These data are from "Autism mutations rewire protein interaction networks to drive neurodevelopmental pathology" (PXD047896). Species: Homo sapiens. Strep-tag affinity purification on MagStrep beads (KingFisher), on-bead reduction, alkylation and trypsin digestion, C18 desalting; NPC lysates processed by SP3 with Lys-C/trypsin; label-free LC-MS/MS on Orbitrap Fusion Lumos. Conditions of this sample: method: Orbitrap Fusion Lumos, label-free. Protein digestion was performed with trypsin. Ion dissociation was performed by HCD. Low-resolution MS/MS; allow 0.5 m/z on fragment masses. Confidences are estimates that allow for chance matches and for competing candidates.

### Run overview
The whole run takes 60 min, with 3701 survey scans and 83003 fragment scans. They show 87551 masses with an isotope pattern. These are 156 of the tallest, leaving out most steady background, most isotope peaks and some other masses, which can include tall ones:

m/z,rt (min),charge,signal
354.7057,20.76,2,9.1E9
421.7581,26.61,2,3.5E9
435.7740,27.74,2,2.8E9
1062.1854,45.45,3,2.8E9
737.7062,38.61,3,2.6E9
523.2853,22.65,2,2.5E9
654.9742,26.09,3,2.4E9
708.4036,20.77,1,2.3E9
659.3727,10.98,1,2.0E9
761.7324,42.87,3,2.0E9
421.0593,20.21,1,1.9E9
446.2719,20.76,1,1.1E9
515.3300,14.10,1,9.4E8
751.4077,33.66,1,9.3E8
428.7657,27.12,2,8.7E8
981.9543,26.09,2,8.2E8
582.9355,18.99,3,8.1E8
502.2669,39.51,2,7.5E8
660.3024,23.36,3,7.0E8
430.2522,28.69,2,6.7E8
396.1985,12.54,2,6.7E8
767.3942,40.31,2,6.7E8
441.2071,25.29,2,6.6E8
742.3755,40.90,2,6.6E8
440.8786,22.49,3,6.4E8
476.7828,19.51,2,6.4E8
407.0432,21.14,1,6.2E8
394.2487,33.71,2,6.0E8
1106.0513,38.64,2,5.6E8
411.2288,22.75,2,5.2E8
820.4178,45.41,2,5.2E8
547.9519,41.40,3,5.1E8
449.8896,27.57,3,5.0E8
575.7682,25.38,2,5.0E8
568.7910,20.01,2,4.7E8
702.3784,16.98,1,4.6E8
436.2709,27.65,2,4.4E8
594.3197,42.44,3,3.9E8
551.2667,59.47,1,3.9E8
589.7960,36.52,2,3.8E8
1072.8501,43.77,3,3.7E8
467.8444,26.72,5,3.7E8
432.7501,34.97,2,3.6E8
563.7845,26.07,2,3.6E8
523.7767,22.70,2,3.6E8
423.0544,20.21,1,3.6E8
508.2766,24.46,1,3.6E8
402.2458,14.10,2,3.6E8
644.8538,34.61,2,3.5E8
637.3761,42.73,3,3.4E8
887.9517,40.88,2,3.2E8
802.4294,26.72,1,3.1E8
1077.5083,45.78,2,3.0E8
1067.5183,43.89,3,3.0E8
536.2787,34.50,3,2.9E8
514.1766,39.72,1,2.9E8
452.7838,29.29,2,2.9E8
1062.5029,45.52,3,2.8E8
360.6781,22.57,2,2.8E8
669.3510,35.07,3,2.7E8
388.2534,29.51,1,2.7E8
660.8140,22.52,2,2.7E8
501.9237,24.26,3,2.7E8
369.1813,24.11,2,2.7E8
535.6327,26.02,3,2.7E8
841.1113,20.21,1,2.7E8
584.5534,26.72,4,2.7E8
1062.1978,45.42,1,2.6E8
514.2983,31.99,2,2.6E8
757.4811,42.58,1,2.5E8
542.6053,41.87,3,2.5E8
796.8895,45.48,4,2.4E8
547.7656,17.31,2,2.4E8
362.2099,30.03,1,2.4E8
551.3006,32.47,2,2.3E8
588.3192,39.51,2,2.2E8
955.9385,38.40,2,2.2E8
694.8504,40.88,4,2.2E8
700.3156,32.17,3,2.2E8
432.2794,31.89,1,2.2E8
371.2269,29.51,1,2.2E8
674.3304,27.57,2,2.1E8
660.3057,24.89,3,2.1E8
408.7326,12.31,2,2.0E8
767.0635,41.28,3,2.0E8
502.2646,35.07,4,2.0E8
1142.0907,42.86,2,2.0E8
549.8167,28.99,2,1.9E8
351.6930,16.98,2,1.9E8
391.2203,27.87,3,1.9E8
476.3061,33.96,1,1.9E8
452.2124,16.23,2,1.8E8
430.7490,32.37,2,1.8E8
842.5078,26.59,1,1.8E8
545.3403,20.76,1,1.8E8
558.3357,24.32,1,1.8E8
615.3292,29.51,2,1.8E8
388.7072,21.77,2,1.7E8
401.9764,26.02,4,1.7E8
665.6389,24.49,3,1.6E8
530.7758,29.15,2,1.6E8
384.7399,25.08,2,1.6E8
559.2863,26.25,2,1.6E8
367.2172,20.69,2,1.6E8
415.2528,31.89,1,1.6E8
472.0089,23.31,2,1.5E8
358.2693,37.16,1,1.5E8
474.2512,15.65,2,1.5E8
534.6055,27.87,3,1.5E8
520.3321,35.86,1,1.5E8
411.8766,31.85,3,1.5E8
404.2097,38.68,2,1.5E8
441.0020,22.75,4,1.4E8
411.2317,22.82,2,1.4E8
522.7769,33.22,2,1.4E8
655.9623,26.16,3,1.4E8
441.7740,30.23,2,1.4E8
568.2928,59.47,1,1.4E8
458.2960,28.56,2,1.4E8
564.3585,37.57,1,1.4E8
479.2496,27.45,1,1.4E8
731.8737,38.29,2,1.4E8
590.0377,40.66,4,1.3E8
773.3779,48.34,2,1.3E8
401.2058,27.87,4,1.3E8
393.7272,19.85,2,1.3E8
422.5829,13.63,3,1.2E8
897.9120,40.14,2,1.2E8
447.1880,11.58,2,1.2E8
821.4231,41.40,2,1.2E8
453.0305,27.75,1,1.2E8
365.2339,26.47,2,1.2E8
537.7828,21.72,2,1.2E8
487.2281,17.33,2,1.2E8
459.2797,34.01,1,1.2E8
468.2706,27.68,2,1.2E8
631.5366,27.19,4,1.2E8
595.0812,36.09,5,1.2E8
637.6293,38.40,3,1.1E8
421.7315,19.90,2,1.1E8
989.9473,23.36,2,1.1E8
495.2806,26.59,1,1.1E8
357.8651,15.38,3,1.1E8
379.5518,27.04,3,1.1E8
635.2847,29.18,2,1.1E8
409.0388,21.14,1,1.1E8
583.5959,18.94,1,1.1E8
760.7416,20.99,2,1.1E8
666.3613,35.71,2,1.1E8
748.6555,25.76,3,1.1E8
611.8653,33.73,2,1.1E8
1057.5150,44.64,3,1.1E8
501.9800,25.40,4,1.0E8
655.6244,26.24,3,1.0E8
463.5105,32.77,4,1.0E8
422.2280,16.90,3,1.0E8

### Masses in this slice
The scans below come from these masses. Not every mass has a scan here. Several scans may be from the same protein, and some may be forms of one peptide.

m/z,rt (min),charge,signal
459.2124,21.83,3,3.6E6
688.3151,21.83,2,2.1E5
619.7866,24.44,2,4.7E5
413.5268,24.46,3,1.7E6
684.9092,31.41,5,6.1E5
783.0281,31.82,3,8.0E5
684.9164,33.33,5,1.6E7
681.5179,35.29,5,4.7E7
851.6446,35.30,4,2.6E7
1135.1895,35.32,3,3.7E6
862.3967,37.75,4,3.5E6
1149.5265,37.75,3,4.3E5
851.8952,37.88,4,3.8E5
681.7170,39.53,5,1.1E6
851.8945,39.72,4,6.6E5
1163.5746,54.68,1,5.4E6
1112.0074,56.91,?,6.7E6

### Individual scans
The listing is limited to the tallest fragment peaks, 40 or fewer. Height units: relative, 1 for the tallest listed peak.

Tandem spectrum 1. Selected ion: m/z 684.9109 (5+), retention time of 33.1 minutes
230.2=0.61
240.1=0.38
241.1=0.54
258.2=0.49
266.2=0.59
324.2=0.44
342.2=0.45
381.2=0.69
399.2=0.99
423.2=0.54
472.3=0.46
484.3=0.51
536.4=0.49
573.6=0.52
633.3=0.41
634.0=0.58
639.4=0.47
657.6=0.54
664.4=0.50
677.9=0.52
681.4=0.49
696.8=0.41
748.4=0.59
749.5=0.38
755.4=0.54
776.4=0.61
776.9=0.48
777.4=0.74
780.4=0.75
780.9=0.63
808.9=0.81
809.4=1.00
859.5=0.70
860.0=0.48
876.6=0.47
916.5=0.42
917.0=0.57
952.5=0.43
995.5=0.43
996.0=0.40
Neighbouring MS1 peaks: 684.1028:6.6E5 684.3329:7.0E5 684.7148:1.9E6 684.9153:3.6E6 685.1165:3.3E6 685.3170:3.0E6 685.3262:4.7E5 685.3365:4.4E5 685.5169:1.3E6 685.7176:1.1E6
Likeliest peptide: QETGIAGHPTYQFSAN(deam)TGPAHYM(ox)TEGHLTMR (0.35); or QETGIAGHPTYQFSAN(deam)TGPAHYMTEGHLTM(ox)R (0.15); or QETGIAGHPTYQFSAN(deam)TGPAH(ox)YMTEGHLTMR (0.05)
These differ only in where the modification sits.
Source protein: Dual specificity tyrosine-phosphorylation-regulated kinase 1A (DYRK1A, Q13627), if the peptide is right
What each peak is for the leading candidate: 859.5 is y15²⁺, 917.0 is y16²⁺, 952.5 is y17²⁺, 996.0 is y18²⁺, 258.2 is b2, 230.2 is a2, 657.6 is y5 or b7

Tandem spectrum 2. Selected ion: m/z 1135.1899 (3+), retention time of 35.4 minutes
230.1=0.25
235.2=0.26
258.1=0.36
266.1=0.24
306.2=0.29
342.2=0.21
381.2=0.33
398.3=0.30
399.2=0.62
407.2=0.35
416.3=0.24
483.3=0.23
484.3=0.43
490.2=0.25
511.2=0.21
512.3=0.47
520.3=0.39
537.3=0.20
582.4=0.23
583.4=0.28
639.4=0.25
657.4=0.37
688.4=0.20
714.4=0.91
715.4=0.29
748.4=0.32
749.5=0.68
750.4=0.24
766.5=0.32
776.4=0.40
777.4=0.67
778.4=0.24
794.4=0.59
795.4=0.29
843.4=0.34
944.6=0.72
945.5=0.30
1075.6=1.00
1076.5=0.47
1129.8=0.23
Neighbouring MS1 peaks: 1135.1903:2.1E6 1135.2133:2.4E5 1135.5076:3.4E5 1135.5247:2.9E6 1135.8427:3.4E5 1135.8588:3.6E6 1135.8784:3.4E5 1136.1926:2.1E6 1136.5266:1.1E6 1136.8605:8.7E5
Likeliest peptide: QETGIAGHPTYQFSANTGPAHYMTEGHLTMR (0.90)
Source protein: Dual specificity tyrosine-phosphorylation-regulated kinase 1A (DYRK1A, Q13627)
What each peak is: 306.2 is y2, 407.2 is y3, 520.3 is y4, 714.4 is y6, 843.4 is y7, 944.6 is y8, 1075.6 is y9, 688.4 is y11²⁺, 258.1 is b2, 416.3 is b4, 794.4 is b8, 342.2 is b3-NH3, 399.2 is b4-NH3, 511.2 is b5-H2O, 512.3 is b5-NH3, 582.4 is b6-H2O, 583.4 is b6-NH3, 776.4 is b8-H2O, 230.1 is a2, 639.4 is b7-H2O or y5-H2O, 657.4 is y5 or b7, 777.4 is b8-NH3 or b22³⁺, 715.4 is y6+i, 795.4 is b8+i, 945.5 is y8+i, 1076.5 is y9+i

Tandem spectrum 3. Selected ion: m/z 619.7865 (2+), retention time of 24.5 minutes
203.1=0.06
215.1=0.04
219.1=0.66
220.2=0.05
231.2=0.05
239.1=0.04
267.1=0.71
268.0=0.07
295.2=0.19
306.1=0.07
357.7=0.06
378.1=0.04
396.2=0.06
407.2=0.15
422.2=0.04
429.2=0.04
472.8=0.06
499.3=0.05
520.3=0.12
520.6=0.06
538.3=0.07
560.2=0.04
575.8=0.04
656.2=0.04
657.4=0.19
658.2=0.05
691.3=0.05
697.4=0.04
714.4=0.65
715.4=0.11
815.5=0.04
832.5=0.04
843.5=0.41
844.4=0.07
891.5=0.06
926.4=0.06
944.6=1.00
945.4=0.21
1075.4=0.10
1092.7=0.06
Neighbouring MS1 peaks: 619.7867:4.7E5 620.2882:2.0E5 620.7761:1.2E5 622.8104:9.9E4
Relative to scan 2, the neutral mass is about 2164.99 Da lighter. Recurring here: scan 2's y2, y3, y4, y6, y7, y8 and y9.
Likeliest peptide: YMTEGHLTMR (0.99)
Source protein: Dual specificity tyrosine-phosphorylation-regulated kinase 1A (DYRK1A, Q13627)
What each peak is: 306.1 is y2, 407.2 is y3, 520.3 is y4, 657.4 is y5, 714.4 is y6, 357.7 is y6²⁺, 843.5 is y7, 944.6 is y8, 472.8 is y8²⁺, 1075.4 is y9, 538.3 is y9²⁺, 295.2 is b2, 396.2 is b3, 832.5 is b7, 697.4 is y6-NH3, 926.4 is y8-H2O, 378.1 is b3-H2O, 267.1 is a2, 691.3 is a6, 658.2 is y5+i, 715.4 is y6+i, 844.4 is y7+i, 945.4 is y8+i

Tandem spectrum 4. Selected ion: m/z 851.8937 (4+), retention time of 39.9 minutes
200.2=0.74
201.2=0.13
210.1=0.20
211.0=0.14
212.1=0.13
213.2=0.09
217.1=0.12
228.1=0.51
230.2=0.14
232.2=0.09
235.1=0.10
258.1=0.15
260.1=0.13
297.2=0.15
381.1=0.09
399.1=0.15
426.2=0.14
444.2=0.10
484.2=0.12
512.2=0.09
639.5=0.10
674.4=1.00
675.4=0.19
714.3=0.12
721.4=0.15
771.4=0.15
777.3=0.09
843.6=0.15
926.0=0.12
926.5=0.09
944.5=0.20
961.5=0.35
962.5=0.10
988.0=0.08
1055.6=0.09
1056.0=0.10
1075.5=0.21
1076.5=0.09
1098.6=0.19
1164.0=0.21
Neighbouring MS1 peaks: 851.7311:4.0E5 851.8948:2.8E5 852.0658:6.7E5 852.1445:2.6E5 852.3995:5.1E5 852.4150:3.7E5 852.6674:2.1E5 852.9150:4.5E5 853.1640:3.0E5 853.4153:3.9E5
Likeliest peptide: QETGIAGHPTYQFSANTGPAHYMTEGHLTMR with an M+1 precursor (0.30); or QETGIAGHPTYQFSAN(deam)TGPAHYMTEGHLTMR (0.20)
Either deamidation, or the instrument picked a heavier isotope.
Source protein: Dual specificity tyrosine-phosphorylation-regulated kinase 1A (DYRK1A, Q13627), if the peptide is right
What each peak is for the leading candidate: 714.3 is y6, 944.5 is y8, 1075.5 is y9, 258.1 is b2, 926.5 is y8-H2O, 399.1 is b4-NH3, 512.2 is b5-NH3, 230.2 is a2, 639.5 is y5-H2O or b7-H2O, 777.3 is b22³⁺ or b8-NH3, 843.6 is y7 or b16-NH3²⁺, 1076.5 is y9+i

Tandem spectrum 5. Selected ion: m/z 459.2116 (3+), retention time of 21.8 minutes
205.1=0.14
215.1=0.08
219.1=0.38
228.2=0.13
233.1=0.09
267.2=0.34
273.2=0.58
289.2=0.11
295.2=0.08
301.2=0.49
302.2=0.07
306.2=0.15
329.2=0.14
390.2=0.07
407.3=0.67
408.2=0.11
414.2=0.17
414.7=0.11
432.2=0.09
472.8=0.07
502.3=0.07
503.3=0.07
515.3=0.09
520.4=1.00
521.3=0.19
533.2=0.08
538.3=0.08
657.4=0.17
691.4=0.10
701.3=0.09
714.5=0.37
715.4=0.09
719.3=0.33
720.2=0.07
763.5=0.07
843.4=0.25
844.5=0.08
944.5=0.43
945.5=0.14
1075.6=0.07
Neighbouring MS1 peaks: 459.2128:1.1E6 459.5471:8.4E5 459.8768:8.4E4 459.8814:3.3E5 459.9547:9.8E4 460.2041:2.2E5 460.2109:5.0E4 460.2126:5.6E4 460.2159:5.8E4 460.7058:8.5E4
Compared with scan 3, this peptide measures about 137.05 Da heavier. Recurring here: that scan's y4, y5, y6, y7, y8, y8²⁺, y9 and y9²⁺. Moved by the same mass: that scan's b2 to 432.2 (b3 here), b3 to 533.2 (b4 here).
Likeliest peptide: HYMTEGHLTMR (0.99)
Source protein: Dual specificity tyrosine-phosphorylation-regulated kinase 1A (DYRK1A, Q13627)
What each peak is: 306.2 is y2, 407.3 is y3, 520.4 is y4, 657.4 is y5, 329.2 is y5²⁺, 714.5 is y6, 843.4 is y7, 944.5 is y8, 472.8 is y8²⁺, 1075.6 is y9, 538.3 is y9²⁺, 301.2 is b2, 432.2 is b3, 533.2 is b4, 267.2 is b4²⁺, 719.3 is b6, 289.2 is y2-NH3, 390.2 is y3-NH3, 502.3 is y4-H2O, 414.2 is b3-H2O, 515.3 is b4-H2O, 701.3 is b6-H2O, 273.2 is a2, 408.2 is y3+i, 521.3 is y4+i, 715.4 is y6+i, 720.2 is b6+i, 844.5 is y7+i, 945.5 is y8+i

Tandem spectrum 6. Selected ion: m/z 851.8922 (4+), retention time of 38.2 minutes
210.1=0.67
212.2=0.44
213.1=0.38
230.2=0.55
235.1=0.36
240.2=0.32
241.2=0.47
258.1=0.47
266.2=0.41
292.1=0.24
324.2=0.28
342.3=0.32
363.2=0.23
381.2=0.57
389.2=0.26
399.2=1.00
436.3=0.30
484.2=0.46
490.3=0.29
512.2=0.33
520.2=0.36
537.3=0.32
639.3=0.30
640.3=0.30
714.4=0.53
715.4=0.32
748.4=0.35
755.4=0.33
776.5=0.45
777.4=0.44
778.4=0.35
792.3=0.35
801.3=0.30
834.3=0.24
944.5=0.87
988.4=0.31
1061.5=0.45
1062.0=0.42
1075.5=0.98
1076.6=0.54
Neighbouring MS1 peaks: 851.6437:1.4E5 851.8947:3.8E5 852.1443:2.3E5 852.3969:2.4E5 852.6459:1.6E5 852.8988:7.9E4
Likeliest peptide: QETGIAGHPTYQFSAN(deam)TGPAHYMTEGHLTMR (0.45); or QETGIAGHPTYQFSANTGPAHYMTEGHLTMR with an M+1 precursor (0.05)
Either deamidation, or the instrument picked a heavier isotope.
Source protein: Dual specificity tyrosine-phosphorylation-regulated kinase 1A (DYRK1A, Q13627), if the peptide is right
What each peak is for the leading candidate: 520.2 is y4, 714.4 is y6, 944.5 is y8, 1075.5 is y9, 801.3 is y14²⁺, 988.4 is y18²⁺, 1061.5 is y19²⁺, 258.1 is b2, 389.2 is y3-H2O, 399.2 is b4-NH3, 230.2 is a2, 639.3 is b7-H2O or y5-H2O, 715.4 is y6+i, 1076.6 is y9+i

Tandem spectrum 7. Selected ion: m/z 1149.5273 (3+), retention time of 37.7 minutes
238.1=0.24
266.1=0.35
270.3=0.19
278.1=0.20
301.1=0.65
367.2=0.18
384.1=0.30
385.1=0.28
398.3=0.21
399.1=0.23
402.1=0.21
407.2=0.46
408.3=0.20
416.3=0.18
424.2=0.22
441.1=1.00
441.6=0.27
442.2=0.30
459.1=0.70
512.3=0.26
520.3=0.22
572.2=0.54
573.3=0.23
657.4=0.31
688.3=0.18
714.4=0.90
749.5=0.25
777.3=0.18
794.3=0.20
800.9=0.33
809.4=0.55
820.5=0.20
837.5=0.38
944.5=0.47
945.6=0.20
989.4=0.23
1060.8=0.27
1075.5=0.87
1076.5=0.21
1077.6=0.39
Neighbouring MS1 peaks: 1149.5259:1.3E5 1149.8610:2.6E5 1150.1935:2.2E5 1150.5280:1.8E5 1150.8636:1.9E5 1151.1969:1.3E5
Likeliest peptide: (carb)-QETGIAGHPTYQFSANTGPAHYMTEGHLTMR (0.40)
Source protein: Dual specificity tyrosine-phosphorylation-regulated kinase 1A (DYRK1A, Q13627), if the peptide is right
What each peak is: 407.2 is y3, 520.3 is y4, 657.4 is y5, 714.4 is y6, 944.5 is y8, 1075.5 is y9, 688.3 is y11²⁺, 800.9 is y14²⁺, 301.1 is b2, 402.1 is b3, 459.1 is b4, 572.2 is b5, 837.5 is b8, 384.1 is b3-H2O, 820.5 is b8-NH3, 809.4 is a8, 573.3 is b5+i, 945.6 is y8+i, 1076.5 is y9+i

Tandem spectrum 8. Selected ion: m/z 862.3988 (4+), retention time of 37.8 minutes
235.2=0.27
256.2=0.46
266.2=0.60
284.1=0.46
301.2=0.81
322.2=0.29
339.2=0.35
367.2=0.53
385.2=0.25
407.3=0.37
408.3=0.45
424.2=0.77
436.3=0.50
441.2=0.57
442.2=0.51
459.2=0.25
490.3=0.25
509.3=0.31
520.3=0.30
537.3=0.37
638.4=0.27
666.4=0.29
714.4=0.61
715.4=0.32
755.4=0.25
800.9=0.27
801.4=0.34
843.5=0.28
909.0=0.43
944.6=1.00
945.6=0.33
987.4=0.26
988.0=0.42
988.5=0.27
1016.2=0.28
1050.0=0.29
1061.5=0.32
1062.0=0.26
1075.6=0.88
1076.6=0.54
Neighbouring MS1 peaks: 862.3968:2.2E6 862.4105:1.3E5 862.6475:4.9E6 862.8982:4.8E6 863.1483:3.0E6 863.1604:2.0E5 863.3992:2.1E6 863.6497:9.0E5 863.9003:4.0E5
Likeliest peptide: (carb)-QETGIAGHPTYQFSANTGPAHYMTEGHLTMR (0.40)
Source protein: Dual specificity tyrosine-phosphorylation-regulated kinase 1A (DYRK1A, Q13627), if the peptide is right
What each peak is: 407.3 is y3, 520.3 is y4, 714.4 is y6, 843.5 is y7, 944.6 is y8, 1075.6 is y9, 800.9 is y14²⁺, 987.4 is y18²⁺, 1016.2 is y28³⁺, 1050.0 is y29³⁺, 301.2 is b2, 459.2 is b4, 322.2 is b6²⁺, 385.2 is b3-NH3, 441.2 is b4-H2O, 715.4 is y6+i, 945.6 is y8+i, 1076.6 is y9+i

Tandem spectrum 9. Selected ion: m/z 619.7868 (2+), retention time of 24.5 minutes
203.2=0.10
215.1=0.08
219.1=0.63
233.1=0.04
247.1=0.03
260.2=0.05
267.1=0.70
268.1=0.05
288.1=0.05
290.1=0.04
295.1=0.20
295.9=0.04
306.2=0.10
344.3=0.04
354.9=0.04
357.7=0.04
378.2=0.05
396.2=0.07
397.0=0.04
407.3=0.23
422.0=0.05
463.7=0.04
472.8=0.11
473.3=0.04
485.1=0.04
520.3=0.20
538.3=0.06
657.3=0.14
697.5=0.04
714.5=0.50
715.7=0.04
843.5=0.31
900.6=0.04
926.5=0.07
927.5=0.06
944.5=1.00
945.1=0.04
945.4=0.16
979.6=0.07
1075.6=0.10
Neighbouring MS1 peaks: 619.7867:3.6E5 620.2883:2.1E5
Same precursor as scan 3 and at about the same time. The peaks in common include that scan's y5, y6, y6²⁺, y7, y8, y8²⁺, y9 and y9²⁺.
Likeliest peptide: YMTEGHLTMR (0.99)
Source protein: Dual specificity tyrosine-phosphorylation-regulated kinase 1A (DYRK1A, Q13627)
What each peak is: 306.2 is y2, 407.3 is y3, 520.3 is y4, 657.3 is y5, 714.5 is y6, 357.7 is y6²⁺, 843.5 is y7, 944.5 is y8, 472.8 is y8²⁺, 1075.6 is y9, 538.3 is y9²⁺, 295.1 is b2, 396.2 is b3, 288.1 is y2-H2O, 697.5 is y6-NH3, 926.5 is y8-H2O, 378.2 is b3-H2O, 267.1 is a2, 715.7 is y6+i

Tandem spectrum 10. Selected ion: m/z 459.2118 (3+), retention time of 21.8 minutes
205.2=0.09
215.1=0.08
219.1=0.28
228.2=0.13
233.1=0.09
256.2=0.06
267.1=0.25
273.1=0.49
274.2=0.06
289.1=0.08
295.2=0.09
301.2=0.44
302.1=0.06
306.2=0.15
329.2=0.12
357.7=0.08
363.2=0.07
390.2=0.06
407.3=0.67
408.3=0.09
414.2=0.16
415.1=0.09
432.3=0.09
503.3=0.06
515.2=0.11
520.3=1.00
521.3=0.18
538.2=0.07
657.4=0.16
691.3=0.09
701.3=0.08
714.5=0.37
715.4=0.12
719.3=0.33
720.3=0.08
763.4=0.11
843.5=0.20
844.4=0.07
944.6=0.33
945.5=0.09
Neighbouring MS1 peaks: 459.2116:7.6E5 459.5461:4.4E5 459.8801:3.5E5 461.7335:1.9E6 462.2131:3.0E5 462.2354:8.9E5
The same precursor as scan 5 and at about the same time. Recurring here: that scan's y3, y4, y5, y5²⁺, y6, y7, y8 and y9²⁺.
Likeliest peptide: HYMTEGHLTMR (0.99)
Source protein: Dual specificity tyrosine-phosphorylation-regulated kinase 1A (DYRK1A, Q13627)
What each peak is: 306.2 is y2, 407.3 is y3, 520.3 is y4, 657.4 is y5, 329.2 is y5²⁺, 714.5 is y6, 843.5 is y7, 944.6 is y8, 538.2 is y9²⁺, 301.2 is b2, 432.3 is b3, 267.1 is b4²⁺, 719.3 is b6, 289.1 is y2-NH3, 390.2 is y3-NH3, 503.3 is y4-NH3, 414.2 is b3-H2O, 515.2 is b4-H2O, 273.1 is a2, 408.3 is y3+i, 521.3 is y4+i, 715.4 is y6+i, 720.3 is b6+i, 844.4 is y7+i, 945.5 is y8+i

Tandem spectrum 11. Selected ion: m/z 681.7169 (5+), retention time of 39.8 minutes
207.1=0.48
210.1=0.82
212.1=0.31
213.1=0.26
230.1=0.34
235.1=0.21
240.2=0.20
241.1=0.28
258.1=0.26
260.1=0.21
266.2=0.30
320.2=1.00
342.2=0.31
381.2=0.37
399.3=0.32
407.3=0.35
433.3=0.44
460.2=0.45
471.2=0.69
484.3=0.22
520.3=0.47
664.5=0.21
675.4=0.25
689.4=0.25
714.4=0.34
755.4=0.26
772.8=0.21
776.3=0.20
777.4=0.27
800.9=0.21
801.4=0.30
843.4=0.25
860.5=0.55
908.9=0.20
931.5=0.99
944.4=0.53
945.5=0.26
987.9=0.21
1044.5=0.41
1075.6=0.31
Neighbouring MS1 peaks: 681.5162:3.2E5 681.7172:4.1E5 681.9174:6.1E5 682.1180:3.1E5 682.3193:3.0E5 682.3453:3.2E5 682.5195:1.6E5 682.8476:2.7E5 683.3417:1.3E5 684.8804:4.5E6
Against scan 2, the neutral mass is about 1.00 Da heavier. Shared peaks include that scan's b2, y3, y4, y6, y7, y8 and y9.
Likeliest peptide: QETGIAGHPTYQFSAN(deam)TGPAHYMTEGHLTMR (0.55); or QETGIAGHPTYQFSANTGPAHYMTEGHLTMR with an M+1 precursor (0.15)
Either deamidation, or the instrument picked a heavier isotope.
Source protein: Dual specificity tyrosine-phosphorylation-regulated kinase 1A (DYRK1A, Q13627), if the peptide is right
What each peak is for the leading candidate: 407.3 is y3, 520.3 is y4, 714.4 is y6, 843.4 is y7, 944.4 is y8, 1075.6 is y9, 801.4 is y14²⁺, 908.9 is y16²⁺, 987.9 is y18²⁺, 258.1 is b2, 931.5 is b18²⁺, 240.2 is b2-H2O, 241.1 is b2-NH3, 342.2 is b3-NH3, 230.1 is a2, 777.4 is b8-NH3 or b22³⁺, 945.5 is y8+i

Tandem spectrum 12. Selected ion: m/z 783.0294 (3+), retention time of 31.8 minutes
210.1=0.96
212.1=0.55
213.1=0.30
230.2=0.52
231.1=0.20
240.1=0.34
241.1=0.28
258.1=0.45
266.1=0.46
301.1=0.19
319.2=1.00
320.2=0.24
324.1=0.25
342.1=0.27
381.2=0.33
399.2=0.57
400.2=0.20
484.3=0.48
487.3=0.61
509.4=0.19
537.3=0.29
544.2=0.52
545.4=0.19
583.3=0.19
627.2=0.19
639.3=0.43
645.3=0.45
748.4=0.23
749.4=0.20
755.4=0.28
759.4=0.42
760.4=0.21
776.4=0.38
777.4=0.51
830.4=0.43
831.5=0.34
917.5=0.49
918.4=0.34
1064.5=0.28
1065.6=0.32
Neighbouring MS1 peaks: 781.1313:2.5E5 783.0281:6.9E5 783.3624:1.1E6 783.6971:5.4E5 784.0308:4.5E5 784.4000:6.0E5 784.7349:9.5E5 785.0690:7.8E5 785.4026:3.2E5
Likeliest peptide: QETGIAGHPTYQFSANTGPAHY (0.90)
Source protein: Dual specificity tyrosine-phosphorylation-regulated kinase 1A (DYRK1A, Q13627)
What each peak is: 319.2 is y2, 487.3 is y4, 544.2 is y5, 645.3 is y6, 830.4 is y8, 917.5 is y9, 1064.5 is y10, 258.1 is b2, 301.1 is y2-H2O, 627.2 is y6-H2O, 240.1 is b2-H2O, 342.1 is b3-NH3, 399.2 is b4-NH3, 639.3 is b7-H2O, 230.2 is a2, 583.3 is b6-NH3 or y16³⁺, 759.4 is y7 or b14²⁺, 400.2 is b4-NH3+i, 545.4 is y5+i, 918.4 is y9+i

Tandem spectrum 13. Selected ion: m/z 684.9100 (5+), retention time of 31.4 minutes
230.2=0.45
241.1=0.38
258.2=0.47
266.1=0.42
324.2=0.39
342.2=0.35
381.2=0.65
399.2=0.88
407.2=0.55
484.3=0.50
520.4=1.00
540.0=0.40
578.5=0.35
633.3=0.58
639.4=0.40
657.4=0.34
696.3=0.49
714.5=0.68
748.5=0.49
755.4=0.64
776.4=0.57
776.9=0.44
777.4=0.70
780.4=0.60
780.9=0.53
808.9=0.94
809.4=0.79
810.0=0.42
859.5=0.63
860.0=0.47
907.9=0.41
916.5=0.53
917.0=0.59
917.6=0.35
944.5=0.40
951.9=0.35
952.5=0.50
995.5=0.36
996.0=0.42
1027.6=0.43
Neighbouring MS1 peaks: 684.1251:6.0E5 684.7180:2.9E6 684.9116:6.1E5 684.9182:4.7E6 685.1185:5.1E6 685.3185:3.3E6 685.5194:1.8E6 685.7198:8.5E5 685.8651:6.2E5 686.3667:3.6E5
Likeliest peptide: QETGIAGHPTYQFSAN(deam)TGPAHYM(ox)TEGHLTMR (0.45); or QETGIAGHPTYQ(deam)FSANTGPAHYM(ox)TEGHLTMR (0.20); or QETGIAGHPTYQFSAN(deam)TGPAH(ox)YMTEGHLTMR (0.10); or QETGIAGHPTYQFSANTGPAHYM(ox)TEGHLTMR with an M+1 precursor (0.05)
Source protein: Dual specificity tyrosine-phosphorylation-regulated kinase 1A (DYRK1A, Q13627)
What each peak is for the leading candidate: 407.2 is y3, 520.4 is y4, 714.5 is y6, 944.5 is y8, 859.5 is y15²⁺, 917.0 is y16²⁺, 952.5 is y17²⁺, 996.0 is y18²⁺, 258.2 is b2, 578.5 is b11²⁺, 230.2 is a2, 657.4 is y5 or b7

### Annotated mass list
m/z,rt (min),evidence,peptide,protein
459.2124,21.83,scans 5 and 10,HYMTEGHLTMR,DYRK1A
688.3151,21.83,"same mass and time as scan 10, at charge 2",HYMTEGHLTMR,DYRK1A
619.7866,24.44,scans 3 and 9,YMTEGHLTMR,DYRK1A
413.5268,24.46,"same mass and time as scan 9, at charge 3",YMTEGHLTMR,DYRK1A
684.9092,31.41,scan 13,QETGIAGHPTYQFSAN(deam)TGPAHYM(ox)TEGHLTMR (modification uncertain),DYRK1A
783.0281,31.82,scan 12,QETGIAGHPTYQFSANTGPAHY,DYRK1A
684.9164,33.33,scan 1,QETGIAGHPTYQFSAN(deam)TGPAHYM(ox)TEGHLTMR (only a guess),"DYRK1A, if the peptide is right"
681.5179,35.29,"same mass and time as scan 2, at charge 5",QETGIAGHPTYQFSANTGPAHYMTEGHLTMR,DYRK1A
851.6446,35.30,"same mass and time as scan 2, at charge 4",QETGIAGHPTYQFSANTGPAHYMTEGHLTMR,DYRK1A
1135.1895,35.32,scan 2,QETGIAGHPTYQFSANTGPAHYMTEGHLTMR,DYRK1A
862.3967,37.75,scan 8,(carb)-QETGIAGHPTYQFSANTGPAHYMTEGHLTMR (only a guess),"DYRK1A, if the peptide is right"
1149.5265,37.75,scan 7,(carb)-QETGIAGHPTYQFSANTGPAHYMTEGHLTMR (only a guess),"DYRK1A, if the peptide is right"
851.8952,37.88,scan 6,QETGIAGHPTYQFSAN(deam)TGPAHYMTEGHLTMR (only a guess),"DYRK1A, if the peptide is right"
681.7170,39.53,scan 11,QETGIAGHPTYQFSAN(deam)TGPAHYMTEGHLTMR (uncertain),"DYRK1A, if the peptide is right"
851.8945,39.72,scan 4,QETGIAGHPTYQFSANTGPAHYMTEGHLTMR with an M+1 precursor (only a guess),"DYRK1A, if the peptide is right"
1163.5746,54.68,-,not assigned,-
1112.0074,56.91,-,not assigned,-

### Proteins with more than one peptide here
- Scans 2, 3, 5, 9, 10, 12 and 13: 4 peptides of Dual specificity tyrosine-phosphorylation-regulated kinase 1A (DYRK1A, Q13627). These scans cover residues 710-740 of its 763 residues. Scans 1, 4, 6, 7, 8 and 11 may belong here too.